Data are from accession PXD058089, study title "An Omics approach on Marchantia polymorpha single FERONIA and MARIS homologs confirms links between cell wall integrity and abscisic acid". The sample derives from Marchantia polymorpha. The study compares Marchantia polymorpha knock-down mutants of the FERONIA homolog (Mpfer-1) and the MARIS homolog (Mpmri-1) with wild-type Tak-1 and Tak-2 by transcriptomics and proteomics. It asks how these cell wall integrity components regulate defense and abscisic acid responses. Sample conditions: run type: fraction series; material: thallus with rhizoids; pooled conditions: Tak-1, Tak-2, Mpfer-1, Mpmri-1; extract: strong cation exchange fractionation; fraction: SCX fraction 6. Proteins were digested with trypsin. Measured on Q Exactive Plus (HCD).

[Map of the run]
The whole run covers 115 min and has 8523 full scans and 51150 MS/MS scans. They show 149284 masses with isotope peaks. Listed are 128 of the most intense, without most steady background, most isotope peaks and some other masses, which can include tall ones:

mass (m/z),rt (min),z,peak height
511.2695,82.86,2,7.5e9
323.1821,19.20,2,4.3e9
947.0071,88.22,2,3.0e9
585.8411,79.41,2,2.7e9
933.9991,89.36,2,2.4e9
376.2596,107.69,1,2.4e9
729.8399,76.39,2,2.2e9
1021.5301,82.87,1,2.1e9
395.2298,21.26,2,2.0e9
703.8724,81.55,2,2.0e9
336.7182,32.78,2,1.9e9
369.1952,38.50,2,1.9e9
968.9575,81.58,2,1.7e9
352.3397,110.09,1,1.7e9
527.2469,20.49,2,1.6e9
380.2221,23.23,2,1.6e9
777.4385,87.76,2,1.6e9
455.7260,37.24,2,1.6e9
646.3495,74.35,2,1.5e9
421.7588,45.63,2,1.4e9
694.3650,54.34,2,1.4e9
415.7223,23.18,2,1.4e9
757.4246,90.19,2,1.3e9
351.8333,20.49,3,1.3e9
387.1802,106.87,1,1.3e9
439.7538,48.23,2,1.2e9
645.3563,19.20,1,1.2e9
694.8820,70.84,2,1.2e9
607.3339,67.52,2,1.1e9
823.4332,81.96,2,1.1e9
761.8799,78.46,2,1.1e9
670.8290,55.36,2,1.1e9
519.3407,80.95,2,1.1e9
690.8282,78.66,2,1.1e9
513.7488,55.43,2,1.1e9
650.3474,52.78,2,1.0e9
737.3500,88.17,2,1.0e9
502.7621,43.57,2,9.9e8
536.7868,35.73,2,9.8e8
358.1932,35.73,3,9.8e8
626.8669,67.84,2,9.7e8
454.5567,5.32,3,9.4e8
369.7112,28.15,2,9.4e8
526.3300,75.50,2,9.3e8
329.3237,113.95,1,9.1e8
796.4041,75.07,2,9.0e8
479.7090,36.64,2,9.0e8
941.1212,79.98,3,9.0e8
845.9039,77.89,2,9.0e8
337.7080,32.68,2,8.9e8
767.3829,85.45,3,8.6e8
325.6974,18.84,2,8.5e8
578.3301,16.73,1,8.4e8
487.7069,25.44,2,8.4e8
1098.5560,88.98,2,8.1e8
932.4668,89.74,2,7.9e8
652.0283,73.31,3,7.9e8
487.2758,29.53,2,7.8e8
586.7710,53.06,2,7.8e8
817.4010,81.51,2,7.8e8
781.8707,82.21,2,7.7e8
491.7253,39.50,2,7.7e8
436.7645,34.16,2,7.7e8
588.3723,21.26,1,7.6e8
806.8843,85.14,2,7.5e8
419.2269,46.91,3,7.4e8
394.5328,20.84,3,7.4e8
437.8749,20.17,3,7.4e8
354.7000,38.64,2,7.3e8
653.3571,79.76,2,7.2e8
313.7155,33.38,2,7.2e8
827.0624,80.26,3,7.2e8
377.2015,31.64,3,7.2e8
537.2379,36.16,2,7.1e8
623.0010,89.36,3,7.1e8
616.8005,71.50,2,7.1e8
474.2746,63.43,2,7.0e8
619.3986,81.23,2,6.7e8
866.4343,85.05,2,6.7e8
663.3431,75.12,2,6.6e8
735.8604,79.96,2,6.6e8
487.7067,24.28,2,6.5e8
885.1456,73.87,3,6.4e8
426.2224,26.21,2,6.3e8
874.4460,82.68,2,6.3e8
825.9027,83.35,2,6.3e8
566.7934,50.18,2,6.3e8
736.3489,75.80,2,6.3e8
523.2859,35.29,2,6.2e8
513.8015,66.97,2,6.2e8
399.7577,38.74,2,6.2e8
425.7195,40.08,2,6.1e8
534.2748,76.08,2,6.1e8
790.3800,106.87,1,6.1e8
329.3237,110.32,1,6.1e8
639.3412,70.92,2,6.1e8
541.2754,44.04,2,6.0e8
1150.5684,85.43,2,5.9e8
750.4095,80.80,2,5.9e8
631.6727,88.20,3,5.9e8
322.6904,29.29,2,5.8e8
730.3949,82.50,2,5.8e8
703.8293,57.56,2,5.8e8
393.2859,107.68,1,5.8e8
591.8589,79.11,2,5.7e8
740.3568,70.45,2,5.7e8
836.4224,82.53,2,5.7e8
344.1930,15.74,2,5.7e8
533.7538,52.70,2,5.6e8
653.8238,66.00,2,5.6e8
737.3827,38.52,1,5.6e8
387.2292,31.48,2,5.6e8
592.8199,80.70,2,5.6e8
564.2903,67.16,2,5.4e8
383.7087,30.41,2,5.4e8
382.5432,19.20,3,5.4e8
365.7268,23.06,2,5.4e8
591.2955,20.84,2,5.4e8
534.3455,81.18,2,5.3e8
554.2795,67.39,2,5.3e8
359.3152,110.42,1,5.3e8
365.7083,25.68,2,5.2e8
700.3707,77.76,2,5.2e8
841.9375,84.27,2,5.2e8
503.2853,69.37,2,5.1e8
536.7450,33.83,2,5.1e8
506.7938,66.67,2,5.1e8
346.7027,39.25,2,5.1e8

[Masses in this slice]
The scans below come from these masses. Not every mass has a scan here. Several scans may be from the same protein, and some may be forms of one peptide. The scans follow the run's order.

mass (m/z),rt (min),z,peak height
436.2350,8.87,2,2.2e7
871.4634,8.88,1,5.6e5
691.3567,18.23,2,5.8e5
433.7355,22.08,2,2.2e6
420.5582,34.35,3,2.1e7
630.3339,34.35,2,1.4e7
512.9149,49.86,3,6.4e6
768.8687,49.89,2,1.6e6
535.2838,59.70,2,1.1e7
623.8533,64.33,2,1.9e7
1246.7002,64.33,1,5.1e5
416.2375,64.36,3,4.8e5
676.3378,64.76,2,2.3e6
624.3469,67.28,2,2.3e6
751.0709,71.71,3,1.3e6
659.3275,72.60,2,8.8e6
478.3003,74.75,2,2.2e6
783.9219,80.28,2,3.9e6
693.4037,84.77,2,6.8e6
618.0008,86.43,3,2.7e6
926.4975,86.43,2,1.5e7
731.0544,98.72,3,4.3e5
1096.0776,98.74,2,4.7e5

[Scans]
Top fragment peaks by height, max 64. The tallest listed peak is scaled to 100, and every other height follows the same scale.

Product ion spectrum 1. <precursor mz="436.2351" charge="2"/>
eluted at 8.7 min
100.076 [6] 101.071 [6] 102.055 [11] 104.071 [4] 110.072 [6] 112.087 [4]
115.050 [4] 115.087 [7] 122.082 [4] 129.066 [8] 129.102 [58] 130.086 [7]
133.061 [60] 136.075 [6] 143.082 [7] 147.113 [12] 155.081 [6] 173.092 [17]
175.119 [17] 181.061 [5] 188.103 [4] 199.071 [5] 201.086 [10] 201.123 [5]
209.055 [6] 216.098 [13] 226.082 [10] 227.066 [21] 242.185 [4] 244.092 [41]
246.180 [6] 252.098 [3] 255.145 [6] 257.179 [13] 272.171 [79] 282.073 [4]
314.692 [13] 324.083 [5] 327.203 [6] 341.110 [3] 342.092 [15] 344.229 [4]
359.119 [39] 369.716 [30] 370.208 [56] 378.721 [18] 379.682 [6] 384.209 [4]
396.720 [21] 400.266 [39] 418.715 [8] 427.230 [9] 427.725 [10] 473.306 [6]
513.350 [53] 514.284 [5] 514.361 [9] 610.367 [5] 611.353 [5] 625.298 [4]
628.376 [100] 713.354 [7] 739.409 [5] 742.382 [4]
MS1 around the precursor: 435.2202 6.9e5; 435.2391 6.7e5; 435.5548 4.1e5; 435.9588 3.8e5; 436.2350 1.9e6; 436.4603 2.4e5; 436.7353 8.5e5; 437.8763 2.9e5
What each peak is:
101.071	immonium Q
112.087	immonium R-NH3
175.119	y1
216.098	a2
226.082	b2-H2O
227.066	b2-NH3
242.185	LK internal
244.092	b2
255.145	y2-NH3
257.179	y4^2
272.171	y2
314.692	y5^2
341.110	b3-H2O
342.092	b3-NH3
359.119	b3
369.716	y6-H2O^2
370.208	y6-NH3^2
378.721	y6^2
400.266	y3
427.230	precursor-H2O^2
427.725	precursor-NH3^2
513.350	y4
610.367	y5-H2O
611.353	y5-NH3
628.376	y5
739.409	y6-NH3
Candidates:
1. DQDLKPR [confident]

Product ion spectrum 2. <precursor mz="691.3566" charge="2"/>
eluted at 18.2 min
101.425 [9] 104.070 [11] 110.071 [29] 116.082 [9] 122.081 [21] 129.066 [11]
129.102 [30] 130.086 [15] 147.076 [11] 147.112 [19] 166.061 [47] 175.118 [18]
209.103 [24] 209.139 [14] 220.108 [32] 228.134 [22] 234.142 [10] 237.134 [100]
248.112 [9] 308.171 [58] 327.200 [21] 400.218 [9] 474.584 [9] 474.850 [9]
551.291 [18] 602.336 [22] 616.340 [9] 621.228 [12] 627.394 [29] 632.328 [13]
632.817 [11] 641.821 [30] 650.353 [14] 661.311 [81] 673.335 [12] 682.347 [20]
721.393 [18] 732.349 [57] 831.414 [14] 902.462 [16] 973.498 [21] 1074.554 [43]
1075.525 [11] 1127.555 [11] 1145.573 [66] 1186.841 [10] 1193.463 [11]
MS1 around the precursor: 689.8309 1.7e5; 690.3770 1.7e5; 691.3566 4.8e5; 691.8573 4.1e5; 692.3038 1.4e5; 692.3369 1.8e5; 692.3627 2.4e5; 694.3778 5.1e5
What each peak is:
110.071	immonium H
129.102	y1-H2O
130.086	y1-NH3
147.112	y1
209.103	HA internal
209.139	a2
237.134	b2
308.171	b3
551.291	b6
632.817	y14-H2O^2
641.821	y14^2
650.353	b7
661.311	y7
682.347	precursor-H2O^2
721.393	b8
732.349	y8
831.414	y9
902.462	y10
973.498	y11
1127.555	y13-H2O
1145.573	y13
Candidates:
1. VHATAAVAPGGSSEK [confident]

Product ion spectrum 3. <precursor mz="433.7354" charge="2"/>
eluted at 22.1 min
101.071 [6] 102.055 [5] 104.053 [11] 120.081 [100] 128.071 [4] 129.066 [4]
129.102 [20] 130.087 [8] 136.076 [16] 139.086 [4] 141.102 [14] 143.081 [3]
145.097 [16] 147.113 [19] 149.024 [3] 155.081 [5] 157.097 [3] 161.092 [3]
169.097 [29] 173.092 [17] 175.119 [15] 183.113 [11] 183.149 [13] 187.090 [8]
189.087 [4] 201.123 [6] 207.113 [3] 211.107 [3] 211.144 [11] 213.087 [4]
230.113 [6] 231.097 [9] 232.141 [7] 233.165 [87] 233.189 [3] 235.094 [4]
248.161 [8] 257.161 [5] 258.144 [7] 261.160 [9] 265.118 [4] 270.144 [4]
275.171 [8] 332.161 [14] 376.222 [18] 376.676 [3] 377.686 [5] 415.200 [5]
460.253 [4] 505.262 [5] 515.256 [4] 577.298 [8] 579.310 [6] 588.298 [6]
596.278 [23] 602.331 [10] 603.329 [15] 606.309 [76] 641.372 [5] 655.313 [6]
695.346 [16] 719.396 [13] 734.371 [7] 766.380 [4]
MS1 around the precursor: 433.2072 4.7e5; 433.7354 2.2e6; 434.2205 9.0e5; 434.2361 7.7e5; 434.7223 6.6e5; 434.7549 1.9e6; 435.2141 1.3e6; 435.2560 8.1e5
What each peak is:
120.081	immonium F
129.102	y1-H2O
130.087	y1-NH3
147.113	y1
157.097	VG internal
183.113	TV-H2O internal
201.123	TV internal
233.165	a2
258.144	TVG internal
261.160	b2
505.262	y5
588.298	y6-H2O
606.309	y6
719.396	y7
Candidates:
1. FITVGSDK [probable]

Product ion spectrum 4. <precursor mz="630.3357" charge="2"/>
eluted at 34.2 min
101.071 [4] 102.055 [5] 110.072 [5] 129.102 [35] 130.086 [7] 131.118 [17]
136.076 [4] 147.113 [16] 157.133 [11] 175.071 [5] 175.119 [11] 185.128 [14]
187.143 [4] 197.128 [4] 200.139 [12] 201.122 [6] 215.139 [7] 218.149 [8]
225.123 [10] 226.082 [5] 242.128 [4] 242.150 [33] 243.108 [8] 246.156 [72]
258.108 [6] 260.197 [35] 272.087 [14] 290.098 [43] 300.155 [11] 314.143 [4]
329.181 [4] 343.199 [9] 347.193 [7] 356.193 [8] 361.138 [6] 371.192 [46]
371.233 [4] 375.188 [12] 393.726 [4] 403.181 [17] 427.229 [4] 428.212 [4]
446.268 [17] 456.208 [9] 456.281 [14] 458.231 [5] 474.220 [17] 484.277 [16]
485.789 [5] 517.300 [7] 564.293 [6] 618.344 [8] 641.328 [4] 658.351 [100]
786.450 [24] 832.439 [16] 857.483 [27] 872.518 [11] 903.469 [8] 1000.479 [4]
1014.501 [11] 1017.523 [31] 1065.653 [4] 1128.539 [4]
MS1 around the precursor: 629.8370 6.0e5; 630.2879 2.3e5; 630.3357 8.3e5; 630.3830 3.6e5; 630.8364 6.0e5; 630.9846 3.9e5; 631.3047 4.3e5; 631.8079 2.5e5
What each peak is:
157.133	LA-CO internal
175.071	b2
175.119	y1
185.128	LA internal
200.139	AK internal
201.122	LS internal
246.156	y2
272.087	b3-H2O
290.098	b3
300.155	DLA internal
375.188	a4
393.726	y7^2
403.181	b4
456.208	b5-H2O
474.220	b5
485.789	y9^2
641.328	y6-NH3
658.351	y6
786.450	y7
857.483	y8
1014.501	b10
Candidates:
1. SSDLAKPLSDAR [confident]

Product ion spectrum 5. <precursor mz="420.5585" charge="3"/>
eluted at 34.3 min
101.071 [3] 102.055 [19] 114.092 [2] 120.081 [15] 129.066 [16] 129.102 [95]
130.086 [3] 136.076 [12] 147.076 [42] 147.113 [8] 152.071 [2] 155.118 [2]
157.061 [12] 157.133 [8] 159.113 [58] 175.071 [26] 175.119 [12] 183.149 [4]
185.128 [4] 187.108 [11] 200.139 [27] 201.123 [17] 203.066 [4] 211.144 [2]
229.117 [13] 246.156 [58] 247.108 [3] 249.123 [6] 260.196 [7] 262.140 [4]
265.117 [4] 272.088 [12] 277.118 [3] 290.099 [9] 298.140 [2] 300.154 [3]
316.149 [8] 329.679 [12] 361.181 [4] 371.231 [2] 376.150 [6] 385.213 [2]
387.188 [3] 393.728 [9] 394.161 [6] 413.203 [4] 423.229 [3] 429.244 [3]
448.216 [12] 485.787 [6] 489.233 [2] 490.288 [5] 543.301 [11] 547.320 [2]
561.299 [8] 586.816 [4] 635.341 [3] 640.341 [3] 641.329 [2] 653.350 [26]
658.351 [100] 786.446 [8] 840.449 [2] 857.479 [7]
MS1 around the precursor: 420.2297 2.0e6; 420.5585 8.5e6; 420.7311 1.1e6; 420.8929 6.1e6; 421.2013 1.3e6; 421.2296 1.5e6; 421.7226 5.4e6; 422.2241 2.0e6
The same neutral mass as scan 4, at another charge and at about the same time. Shared peaks include scan 4's b3, y1, y2, y6, y7, y7^2, y8 and y9^2.
What each peak is:
147.076	a2
157.061	b2-H2O
157.133	LA-CO internal
175.071	b2
175.119	y1
183.149	PL-CO internal
185.128	LA internal
200.139	AK internal
201.123	LS internal
203.066	SD internal
211.144	PL internal
229.117	DL internal
246.156	y2
272.088	b3-H2O
290.099	b3
298.140	SDL-H2O internal
300.154	DLA internal
316.149	SDL internal
329.679	y6^2
361.181	y3
385.213	y7-NH3^2
387.188	SDLA internal
393.728	y7^2
413.203	PLSD internal
429.244	y8^2
448.216	y4
485.787	y9^2
543.301	y10^2
561.299	y5
586.816	y11^2
640.341	y6-H2O
641.329	y6-NH3
658.351	y6
786.446	y7
840.449	y8-NH3
857.479	y8
Candidates:
1. SSDLAKPLSDAR [confident]

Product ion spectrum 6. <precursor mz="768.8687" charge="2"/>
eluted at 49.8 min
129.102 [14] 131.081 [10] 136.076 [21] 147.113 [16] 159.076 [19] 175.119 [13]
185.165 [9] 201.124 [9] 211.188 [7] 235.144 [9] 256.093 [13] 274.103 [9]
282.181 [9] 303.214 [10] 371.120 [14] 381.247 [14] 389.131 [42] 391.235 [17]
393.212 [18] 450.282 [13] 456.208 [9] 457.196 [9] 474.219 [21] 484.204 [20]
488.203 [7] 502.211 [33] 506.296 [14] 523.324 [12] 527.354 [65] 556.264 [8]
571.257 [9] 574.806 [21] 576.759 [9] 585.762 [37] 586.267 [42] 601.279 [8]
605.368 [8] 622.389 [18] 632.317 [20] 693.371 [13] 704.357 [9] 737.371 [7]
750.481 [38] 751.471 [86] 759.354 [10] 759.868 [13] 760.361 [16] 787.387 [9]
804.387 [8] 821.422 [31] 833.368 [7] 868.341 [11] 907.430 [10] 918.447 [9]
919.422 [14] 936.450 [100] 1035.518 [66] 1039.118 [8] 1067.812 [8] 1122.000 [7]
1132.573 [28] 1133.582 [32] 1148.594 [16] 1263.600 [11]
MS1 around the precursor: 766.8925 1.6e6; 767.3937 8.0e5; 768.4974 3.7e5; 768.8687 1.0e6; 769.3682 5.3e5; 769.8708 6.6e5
What each peak is:
129.102	y1-H2O
131.081	a2
147.113	y1
159.076	b2
256.093	b3-H2O
274.103	b3
303.214	y2
371.120	b4-H2O
389.131	b4
450.282	y3
474.219	a5
484.204	b5-H2O
502.211	b5
574.806	y9^2
601.279	b6
632.317	y10^2
693.371	y5
759.868	precursor-H2O^2
760.361	precursor-NH3^2
804.387	y6-NH3
821.422	y6
918.447	y7-H2O
919.422	y7-NH3
936.450	y7
1035.518	y8
1148.594	y9
Candidates:
1. GTDDLVDQNEFRK [confident]

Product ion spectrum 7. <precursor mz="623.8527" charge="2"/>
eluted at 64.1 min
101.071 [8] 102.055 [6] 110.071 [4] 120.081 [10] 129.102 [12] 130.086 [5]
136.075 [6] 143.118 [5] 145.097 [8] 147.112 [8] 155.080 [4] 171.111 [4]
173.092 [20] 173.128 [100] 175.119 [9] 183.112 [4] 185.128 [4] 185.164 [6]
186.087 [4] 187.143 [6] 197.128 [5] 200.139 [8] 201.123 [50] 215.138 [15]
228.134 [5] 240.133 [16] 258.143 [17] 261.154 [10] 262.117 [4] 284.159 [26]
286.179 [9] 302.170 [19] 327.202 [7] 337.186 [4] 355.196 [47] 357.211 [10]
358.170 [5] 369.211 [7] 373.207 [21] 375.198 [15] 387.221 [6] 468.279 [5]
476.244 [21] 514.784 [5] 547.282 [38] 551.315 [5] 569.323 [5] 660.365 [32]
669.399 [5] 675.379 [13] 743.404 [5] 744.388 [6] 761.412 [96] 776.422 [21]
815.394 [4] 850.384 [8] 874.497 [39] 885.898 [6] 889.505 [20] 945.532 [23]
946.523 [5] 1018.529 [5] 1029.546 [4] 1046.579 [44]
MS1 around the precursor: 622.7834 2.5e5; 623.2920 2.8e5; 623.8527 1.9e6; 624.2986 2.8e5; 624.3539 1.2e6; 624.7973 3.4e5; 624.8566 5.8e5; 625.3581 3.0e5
What each peak is:
129.102	y1-H2O
130.086	y1-NH3
145.097	TA-CO internal
147.112	y1
155.080	TA-H2O internal
173.092	TA internal
173.128	a2
183.112	b2-H2O
185.128	AI internal
187.143	IT-CO internal
197.128	IT-H2O internal
201.123	b2
215.138	IT internal
261.154	y3
284.159	b3-H2O
302.170	b3
355.196	b4-H2O
358.170	y4-NH3
373.207	b4
375.198	y4
387.221	TAIT internal
468.279	b5-H2O
476.244	y5
514.784	y11-H2O^2
547.282	y6
569.323	b6-H2O
660.365	y7
743.404	y8-H2O
744.388	y8-NH3
761.412	y8
874.497	y9
945.532	y10
1029.546	y11-NH3
1046.579	y11
Candidates:
1. SITAITLATNGGK [confident]

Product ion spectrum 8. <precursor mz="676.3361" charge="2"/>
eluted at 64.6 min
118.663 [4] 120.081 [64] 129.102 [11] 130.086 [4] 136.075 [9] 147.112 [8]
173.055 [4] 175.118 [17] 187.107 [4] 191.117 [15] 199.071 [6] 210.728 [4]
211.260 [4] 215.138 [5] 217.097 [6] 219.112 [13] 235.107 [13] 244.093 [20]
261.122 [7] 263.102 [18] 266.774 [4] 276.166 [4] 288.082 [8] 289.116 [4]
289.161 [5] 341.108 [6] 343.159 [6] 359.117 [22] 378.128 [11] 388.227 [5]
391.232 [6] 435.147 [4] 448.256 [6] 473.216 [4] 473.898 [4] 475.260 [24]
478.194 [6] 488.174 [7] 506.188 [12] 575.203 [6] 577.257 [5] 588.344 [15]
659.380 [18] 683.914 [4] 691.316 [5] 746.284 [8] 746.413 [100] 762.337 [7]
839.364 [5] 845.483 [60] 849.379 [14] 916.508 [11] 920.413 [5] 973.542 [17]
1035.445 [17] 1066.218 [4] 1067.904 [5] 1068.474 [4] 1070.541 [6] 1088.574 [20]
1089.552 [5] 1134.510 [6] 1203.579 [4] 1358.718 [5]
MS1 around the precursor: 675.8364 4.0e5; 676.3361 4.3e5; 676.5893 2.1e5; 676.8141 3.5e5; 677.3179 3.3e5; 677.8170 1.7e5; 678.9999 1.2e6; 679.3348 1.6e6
What each peak is:
120.081	immonium F
173.055	DG internal
175.118	y1
187.107	VS internal
235.107	a2
244.093	DGA internal
263.102	b2
288.082	DDG internal
289.161	y2
343.159	DGAV internal
359.117	DDGA internal
378.128	b3
388.227	y3
435.147	b4
475.260	y4
478.194	a5
488.174	b5-H2O
506.188	b5
588.344	y5
659.380	y6
746.413	y7
845.483	y8
916.508	y9
973.542	y10
1070.541	y11-H2O
1088.574	y11
1203.579	y12
Candidates:
1. FDDGAVSAISVNR selected as M+1 [confident]

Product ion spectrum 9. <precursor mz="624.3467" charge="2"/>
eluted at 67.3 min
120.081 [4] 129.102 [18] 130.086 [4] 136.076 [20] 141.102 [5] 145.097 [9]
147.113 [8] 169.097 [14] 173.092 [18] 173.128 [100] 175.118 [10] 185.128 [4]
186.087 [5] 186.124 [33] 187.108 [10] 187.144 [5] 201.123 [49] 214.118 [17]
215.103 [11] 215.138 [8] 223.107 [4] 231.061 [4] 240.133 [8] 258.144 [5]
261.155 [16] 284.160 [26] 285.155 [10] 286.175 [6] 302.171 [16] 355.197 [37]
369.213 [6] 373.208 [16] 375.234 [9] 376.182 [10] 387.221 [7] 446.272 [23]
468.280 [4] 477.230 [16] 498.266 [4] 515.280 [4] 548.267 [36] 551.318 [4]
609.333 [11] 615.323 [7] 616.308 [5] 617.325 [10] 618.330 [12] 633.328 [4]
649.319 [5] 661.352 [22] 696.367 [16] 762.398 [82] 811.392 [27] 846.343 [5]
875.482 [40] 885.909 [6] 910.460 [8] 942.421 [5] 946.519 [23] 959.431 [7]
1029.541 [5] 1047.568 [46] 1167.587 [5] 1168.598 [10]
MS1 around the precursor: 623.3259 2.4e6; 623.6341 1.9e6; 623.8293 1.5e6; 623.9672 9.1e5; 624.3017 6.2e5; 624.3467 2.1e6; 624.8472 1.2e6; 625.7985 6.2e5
Compared with scan 7, this peptide measures about 0.99 Da heavier. Recurring here: scan 7's b2, b3, b4, y1 and y3. Shifted by that mass: that scan's y4 to 376.182, y5 to 477.230, y6 to 548.267, y7 to 661.352, y8 to 762.398.
What each peak is:
129.102	y1-H2O
130.086	y1-NH3
145.097	TA-CO internal
147.113	y1
173.092	TA internal
173.128	a2
185.128	AI internal
186.124	y2-H2O
187.108	y2-NH3
187.144	IT-CO internal
201.123	b2
215.138	IT internal
261.155	y3
284.160	b3-H2O
286.175	ITA internal
302.171	b3
355.197	b4-H2O
373.208	b4
376.182	y4
387.221	TAIT internal
468.280	b5-H2O
477.230	y5
515.280	y11-H2O^2
548.267	y6
661.352	y7
762.398	y8
875.482	y9
946.519	y10
1047.568	y11
Candidates:
1. SITAITLATN[+0.9840]GGK [confident]

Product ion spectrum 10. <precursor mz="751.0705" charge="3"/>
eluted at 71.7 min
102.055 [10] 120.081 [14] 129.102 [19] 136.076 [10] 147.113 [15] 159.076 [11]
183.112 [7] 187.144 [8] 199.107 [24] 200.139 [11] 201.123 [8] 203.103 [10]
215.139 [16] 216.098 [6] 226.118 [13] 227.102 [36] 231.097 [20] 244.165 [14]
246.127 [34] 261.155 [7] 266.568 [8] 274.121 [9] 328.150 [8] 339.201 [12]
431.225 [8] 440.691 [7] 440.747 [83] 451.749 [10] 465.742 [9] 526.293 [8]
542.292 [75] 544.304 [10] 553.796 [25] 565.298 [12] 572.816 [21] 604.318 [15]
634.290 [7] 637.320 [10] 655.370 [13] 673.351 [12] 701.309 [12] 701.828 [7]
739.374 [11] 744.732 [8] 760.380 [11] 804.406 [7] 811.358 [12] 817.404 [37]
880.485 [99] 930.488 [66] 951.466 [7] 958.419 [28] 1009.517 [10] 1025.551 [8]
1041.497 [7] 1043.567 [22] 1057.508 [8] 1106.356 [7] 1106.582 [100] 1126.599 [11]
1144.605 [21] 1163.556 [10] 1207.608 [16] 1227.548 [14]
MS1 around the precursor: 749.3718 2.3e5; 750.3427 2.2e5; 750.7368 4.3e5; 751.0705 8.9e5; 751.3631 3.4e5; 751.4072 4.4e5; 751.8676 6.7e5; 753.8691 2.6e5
What each peak is:
102.055	immonium E
129.102	y1-H2O
147.113	y1
159.076	b2
187.144	LT-CO internal
199.107	TP internal
215.139	LT internal
226.118	PQ internal
227.102	PE internal
244.165	y2
328.150	TPE internal
339.201	PQI internal
431.225	b5
440.747	y8^2
465.742	b10^2
526.293	b6-H2O
542.292	y5
544.304	b6
553.796	y10^2
565.298	PEPQI internal
572.816	b12^2
604.318	y11^2
655.370	y6
673.351	b7
744.732	precursor-H2O^3
760.380	b8
817.404	b9
880.485	y8
930.488	b10
1009.517	y9
1025.551	b11-H2O
1043.567	b11
1106.582	y10
1126.599	b12-H2O
1144.605	b12
1207.608	y11
Candidates:
1. TGSGKLESGILTPEPQIPNSPK selected as M+1 [confident]

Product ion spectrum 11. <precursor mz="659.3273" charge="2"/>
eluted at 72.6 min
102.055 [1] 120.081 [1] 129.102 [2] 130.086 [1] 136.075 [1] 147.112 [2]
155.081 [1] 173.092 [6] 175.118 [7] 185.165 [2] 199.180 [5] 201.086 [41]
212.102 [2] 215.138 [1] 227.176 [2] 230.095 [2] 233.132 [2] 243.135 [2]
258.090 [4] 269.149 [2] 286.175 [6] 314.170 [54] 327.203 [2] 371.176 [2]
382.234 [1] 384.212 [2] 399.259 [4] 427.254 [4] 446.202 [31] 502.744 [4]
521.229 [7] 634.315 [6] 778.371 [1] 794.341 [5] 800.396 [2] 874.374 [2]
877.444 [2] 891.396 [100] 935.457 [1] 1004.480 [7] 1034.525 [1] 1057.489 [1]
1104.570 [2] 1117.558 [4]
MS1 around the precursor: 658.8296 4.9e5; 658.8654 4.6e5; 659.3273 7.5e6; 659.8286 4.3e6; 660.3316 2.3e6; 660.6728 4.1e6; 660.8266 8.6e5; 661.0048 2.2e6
What each peak is:
102.055	immonium E
173.092	a2
175.118	y1
199.180	LL-CO internal
201.086	b2
215.138	EL-CO internal
227.176	LL internal
230.095	PC[+57.0215]-CO internal
243.135	EL internal
258.090	PC[+57.0215] internal
286.175	a3
314.170	b3
371.176	LPC[+57.0215] internal
399.259	a4
427.254	b4
446.202	y8^2
502.744	y9^2
521.229	y5
634.315	y6
794.341	y7
874.374	y8-NH3
891.396	y8
1004.480	y9
1117.558	y10
Candidates:
1. AELLPC[+57.0215]LGSSDR [confident]

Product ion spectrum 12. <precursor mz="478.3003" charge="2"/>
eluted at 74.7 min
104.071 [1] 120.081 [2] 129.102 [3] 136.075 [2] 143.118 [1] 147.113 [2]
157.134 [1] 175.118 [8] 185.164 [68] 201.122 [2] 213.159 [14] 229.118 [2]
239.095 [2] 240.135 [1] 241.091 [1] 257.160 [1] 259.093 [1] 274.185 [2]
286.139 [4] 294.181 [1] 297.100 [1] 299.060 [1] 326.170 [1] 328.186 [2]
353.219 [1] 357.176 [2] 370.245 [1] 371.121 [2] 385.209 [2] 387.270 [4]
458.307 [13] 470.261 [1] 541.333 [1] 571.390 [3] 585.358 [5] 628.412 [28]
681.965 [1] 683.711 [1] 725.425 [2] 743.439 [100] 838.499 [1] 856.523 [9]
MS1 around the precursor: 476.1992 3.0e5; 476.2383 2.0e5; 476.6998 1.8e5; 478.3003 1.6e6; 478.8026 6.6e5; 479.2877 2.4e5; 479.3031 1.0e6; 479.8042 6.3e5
What each peak is:
175.118	y1
185.164	a2
201.122	ID-CO internal
213.159	b2
229.118	ID internal
257.160	y2-NH3
274.185	y2
286.139	IDG internal
328.186	b3
357.176	DGLA internal
370.245	y3-NH3
385.209	b4
387.270	y3
458.307	y4
571.390	y5
628.412	y6
725.425	y7-H2O
743.439	y7
856.523	y8
Candidates:
1. VIDGLALVR [confident]

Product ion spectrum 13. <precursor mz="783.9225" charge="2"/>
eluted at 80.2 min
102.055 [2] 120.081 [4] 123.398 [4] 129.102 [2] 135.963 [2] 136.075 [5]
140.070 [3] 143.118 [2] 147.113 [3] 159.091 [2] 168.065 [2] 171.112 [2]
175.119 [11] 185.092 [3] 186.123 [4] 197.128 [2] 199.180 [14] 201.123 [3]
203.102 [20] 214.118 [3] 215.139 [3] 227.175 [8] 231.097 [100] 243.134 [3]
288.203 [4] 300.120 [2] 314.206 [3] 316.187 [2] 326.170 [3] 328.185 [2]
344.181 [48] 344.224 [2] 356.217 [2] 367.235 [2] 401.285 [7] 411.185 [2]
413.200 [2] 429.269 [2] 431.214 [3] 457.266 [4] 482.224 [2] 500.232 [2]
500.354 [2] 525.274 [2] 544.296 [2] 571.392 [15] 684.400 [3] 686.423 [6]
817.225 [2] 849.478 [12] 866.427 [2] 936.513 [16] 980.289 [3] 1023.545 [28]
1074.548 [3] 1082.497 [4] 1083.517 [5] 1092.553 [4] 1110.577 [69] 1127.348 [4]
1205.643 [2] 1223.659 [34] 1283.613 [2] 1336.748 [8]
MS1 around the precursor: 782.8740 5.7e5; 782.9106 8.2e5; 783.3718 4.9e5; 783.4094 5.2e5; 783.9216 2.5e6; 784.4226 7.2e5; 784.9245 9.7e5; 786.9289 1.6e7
What each peak is:
102.055	immonium E
136.075	immonium Y
143.118	AV-CO internal
171.112	AV internal
175.119	y1
199.180	II-CO internal
201.123	IS internal
203.102	a2
215.139	EI-CO internal
227.175	II internal
231.097	b2
243.134	EI internal
288.203	y2
314.206	IIS internal
316.187	a3
326.170	b3-H2O
344.181	b3
356.217	EII internal
401.285	y3
429.269	a4
457.266	b4
500.354	y4
544.296	b5
571.392	y5
686.423	y6
849.478	y7
936.513	y8
1023.545	y9
1110.577	y10
1205.643	y11-H2O
1223.659	y11
1336.748	y12
Candidates:
1. TEIISSSYDAVIIR [confident]

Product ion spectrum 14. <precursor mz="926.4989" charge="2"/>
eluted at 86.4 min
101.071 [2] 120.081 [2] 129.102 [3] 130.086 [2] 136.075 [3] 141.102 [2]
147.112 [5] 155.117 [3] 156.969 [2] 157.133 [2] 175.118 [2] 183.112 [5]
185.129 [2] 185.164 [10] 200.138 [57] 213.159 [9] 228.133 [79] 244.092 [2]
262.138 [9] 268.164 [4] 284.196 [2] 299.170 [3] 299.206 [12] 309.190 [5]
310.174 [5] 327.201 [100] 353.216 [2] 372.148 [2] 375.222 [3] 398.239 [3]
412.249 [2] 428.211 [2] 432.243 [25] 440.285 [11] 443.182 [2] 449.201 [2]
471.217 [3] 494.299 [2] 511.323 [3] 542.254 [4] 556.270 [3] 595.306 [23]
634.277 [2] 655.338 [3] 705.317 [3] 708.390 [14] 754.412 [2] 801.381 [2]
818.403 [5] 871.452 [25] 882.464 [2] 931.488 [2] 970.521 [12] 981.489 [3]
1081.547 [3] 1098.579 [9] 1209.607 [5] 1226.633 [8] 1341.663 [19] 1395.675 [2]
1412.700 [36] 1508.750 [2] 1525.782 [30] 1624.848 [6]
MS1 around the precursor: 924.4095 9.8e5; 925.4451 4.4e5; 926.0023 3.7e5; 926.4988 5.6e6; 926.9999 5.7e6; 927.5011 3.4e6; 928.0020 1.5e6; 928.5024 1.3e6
What each peak is:
101.071	immonium Q
129.102	y1-H2O
130.086	y1-NH3
136.075	immonium Y
147.112	y1
157.133	IA-CO internal
185.129	IA internal
185.164	LV-CO internal
200.138	a2
213.159	LV internal
228.133	b2
244.092	DQ internal
262.138	y2
284.196	VIA internal
299.206	a3
309.190	b3-H2O
310.174	b3-NH3
327.201	b3
372.148	DQQ internal
375.222	y3
428.211	IADQ internal
432.243	y4
440.285	b4
449.201	YGLD internal
471.217	DQQV internal
494.299	b5-NH3
511.323	b5
595.306	y5
708.390	y6
754.412	b7
871.452	y7
882.464	b8
970.521	y8
1081.547	y9-NH3
1098.579	y9
1209.607	y10-NH3
1226.633	y10
1341.663	y11
1395.675	y12-NH3
1412.700	y12
1508.750	y13-NH3
1525.782	y13
1624.848	y14
Candidates:
1. NLVIADQQVYLYGLDK [confident]

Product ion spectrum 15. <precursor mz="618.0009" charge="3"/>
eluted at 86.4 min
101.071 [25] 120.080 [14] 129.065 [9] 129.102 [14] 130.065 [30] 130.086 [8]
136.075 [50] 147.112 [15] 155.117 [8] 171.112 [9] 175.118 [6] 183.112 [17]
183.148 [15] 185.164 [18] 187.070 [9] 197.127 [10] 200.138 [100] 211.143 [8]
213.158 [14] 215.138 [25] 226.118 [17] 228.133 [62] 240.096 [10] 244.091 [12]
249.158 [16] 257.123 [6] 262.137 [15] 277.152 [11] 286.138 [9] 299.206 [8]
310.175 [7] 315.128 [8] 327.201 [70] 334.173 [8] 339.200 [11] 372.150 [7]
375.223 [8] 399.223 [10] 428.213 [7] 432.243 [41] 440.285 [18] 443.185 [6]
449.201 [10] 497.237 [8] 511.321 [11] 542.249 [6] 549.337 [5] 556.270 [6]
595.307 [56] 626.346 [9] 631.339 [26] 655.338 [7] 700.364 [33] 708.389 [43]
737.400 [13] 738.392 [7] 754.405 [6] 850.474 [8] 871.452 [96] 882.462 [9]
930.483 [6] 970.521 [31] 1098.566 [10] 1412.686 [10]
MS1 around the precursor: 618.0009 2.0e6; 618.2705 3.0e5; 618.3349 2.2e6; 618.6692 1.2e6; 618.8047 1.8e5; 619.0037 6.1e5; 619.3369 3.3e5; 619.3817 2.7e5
The same neutral mass as scan 14, at another charge and at about the same time. Recurring here: scan 14's y2, y3, y4, y5, y6, y7, y8 and y12.
What each peak is:
101.071	immonium Q
129.102	y1-H2O
130.086	y1-NH3
136.075	immonium Y
147.112	y1
171.112	GL internal
185.164	LV-CO internal
187.070	AD internal
200.138	a2
213.158	LV internal
228.133	b2
244.091	DQ internal
249.158	YL-CO internal
257.123	QQ internal
262.137	y2
277.152	YL internal
286.138	GLD internal
299.206	a3
310.175	b3-NH3
315.128	ADQ internal
327.201	b3
334.173	LYG internal
372.150	DQQ internal
375.223	y3
399.223	VIAD internal
428.213	IADQ internal
432.243	y4
440.285	b4
443.185	ADQQ internal
449.201	YGLD internal
497.237	YLYG internal
511.321	b5
595.307	y5
626.346	b6
708.389	y6
754.405	b7
871.452	y7
882.462	b8
970.521	y8
1412.686	y12
Candidates:
1. NLVIADQQVYLYGLDK [confident]

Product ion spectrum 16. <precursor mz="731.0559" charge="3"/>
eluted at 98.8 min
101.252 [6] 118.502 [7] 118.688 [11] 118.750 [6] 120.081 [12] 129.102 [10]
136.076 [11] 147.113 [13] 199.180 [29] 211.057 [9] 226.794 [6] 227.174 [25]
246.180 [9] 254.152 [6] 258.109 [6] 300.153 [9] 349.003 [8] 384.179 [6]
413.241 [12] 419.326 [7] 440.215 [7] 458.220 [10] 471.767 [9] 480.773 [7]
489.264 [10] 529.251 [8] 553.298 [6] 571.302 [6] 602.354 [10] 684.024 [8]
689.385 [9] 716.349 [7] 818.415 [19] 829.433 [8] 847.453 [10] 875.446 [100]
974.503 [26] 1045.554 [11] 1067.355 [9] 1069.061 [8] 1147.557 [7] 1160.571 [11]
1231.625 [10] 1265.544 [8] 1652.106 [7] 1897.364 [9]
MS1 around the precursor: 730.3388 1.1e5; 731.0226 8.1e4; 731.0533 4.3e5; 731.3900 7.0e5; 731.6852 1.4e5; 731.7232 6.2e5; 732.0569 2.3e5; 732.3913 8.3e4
What each peak is:
129.102	y1-H2O
136.076	immonium Y
147.113	y1
199.180	a2
227.174	b2
246.180	y2
258.109	ADA internal
300.153	DAI internal
489.264	y4
602.354	y5
689.385	b6
818.415	y7
829.433	b8-H2O
847.453	b8
875.446	y8
974.503	y9
1045.554	y10
1160.571	y11
1231.625	y12
Candidates:
1. ILYDAIGTLADAVGSELNEVK [confident]

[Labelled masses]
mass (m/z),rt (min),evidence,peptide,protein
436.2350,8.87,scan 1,DQDLKPR,Transportin-1 (A0A176WNZ4)
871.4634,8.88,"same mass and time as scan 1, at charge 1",DQDLKPR,Transportin-1 (A0A176WNZ4)
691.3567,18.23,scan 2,VHATAAVAPGGSSEK,Phosphatidylinositol N-acetylglucosaminyltransferase subunit H conserved domain-containing protein (A0A176VWI9)
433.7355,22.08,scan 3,FITVGSDK,Anaphase-promoting complex subunit 4 WD40 domain-containing protein (A0A176VCS9)
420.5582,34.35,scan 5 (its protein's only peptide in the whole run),SSDLAKPLSDAR,UspA domain-containing protein (A0A176VGL5) (rests on one peptide)
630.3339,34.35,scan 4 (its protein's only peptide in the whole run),SSDLAKPLSDAR,UspA domain-containing protein (A0A176VGL5) (rests on one peptide)
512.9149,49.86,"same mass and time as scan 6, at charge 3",GTDDLVDQNEFRK,Phosphatidylinositol N-acetylglucosaminyltransferase subunit H conserved domain-containing protein (A0A176VWI9)
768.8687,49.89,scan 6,GTDDLVDQNEFRK,Phosphatidylinositol N-acetylglucosaminyltransferase subunit H conserved domain-containing protein (A0A176VWI9)
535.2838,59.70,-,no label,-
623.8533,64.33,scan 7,SITAITLATNGGK,Anaphase-promoting complex subunit 4 WD40 domain-containing protein (A0A176VCS9)
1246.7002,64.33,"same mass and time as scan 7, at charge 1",SITAITLATNGGK,Anaphase-promoting complex subunit 4 WD40 domain-containing protein (A0A176VCS9)
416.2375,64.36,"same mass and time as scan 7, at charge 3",SITAITLATNGGK,Anaphase-promoting complex subunit 4 WD40 domain-containing protein (A0A176VCS9)
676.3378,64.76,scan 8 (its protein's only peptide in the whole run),FDDGAVSAISVNR selected as M+1,Ubiquitin carboxyl-terminal hydrolase (A0A176VKX3) (rests on one peptide)
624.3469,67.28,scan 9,SITAITLATN[+0.9840]GGK,Anaphase-promoting complex subunit 4 WD40 domain-containing protein (A0A176VCS9)
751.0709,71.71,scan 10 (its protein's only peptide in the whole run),TGSGKLESGILTPEPQIPNSPK selected as M+1,UspA domain-containing protein (A0A176VGL5) (rests on one peptide)
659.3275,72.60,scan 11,AELLPC[+57.0215]LGSSDR,Transportin-1 (A0A176WNZ4)
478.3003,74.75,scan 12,VIDGLALVR,Phosphatidylinositol N-acetylglucosaminyltransferase subunit H conserved domain-containing protein (A0A176VWI9)
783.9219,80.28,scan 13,TEIISSSYDAVIIR,Anaphase-promoting complex subunit 4 WD40 domain-containing protein (A0A176VCS9)
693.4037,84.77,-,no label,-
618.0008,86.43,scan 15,NLVIADQQVYLYGLDK,Anaphase-promoting complex subunit 4 WD40 domain-containing protein (A0A176VCS9)
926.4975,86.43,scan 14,NLVIADQQVYLYGLDK,Anaphase-promoting complex subunit 4 WD40 domain-containing protein (A0A176VCS9)
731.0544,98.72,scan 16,ILYDAIGTLADAVGSELNEVK,Transportin-1 (A0A176WNZ4)
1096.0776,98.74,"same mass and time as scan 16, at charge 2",ILYDAIGTLADAVGSELNEVK,Transportin-1 (A0A176WNZ4)

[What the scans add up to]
- Scans 1, 11 and 16: 3 peptides of Transportin-1 (AXG93_1487s1200, A0A176WNZ4). These scans cover residues 93-104, 347-353 and 553-573 of its 905 residues.
- Scans 2, 6 and 12: 3 peptides of Phosphatidylinositol N-acetylglucosaminyltransferase subunit H conserved domain-containing protein (AXG93_590s1080, A0A176VWI9). These scans cover residues 545-553, 722-734 and 756-770 of its 783 residues.
- Scans 3, 7, 9, 13, 14 and 15: 4 peptides of Anaphase-promoting complex subunit 4 WD40 domain-containing protein (AXG93_4448s1090, A0A176VCS9). These scans cover residues 237-244, 360-386 and 408-423 of its 645 residues.
- Scans 4, 5 and 10: 2 peptides of UspA domain-containing protein (AXG93_2584s1430, A0A176VGL5). These scans cover residues 86-97 and 191-212 of its 253 residues.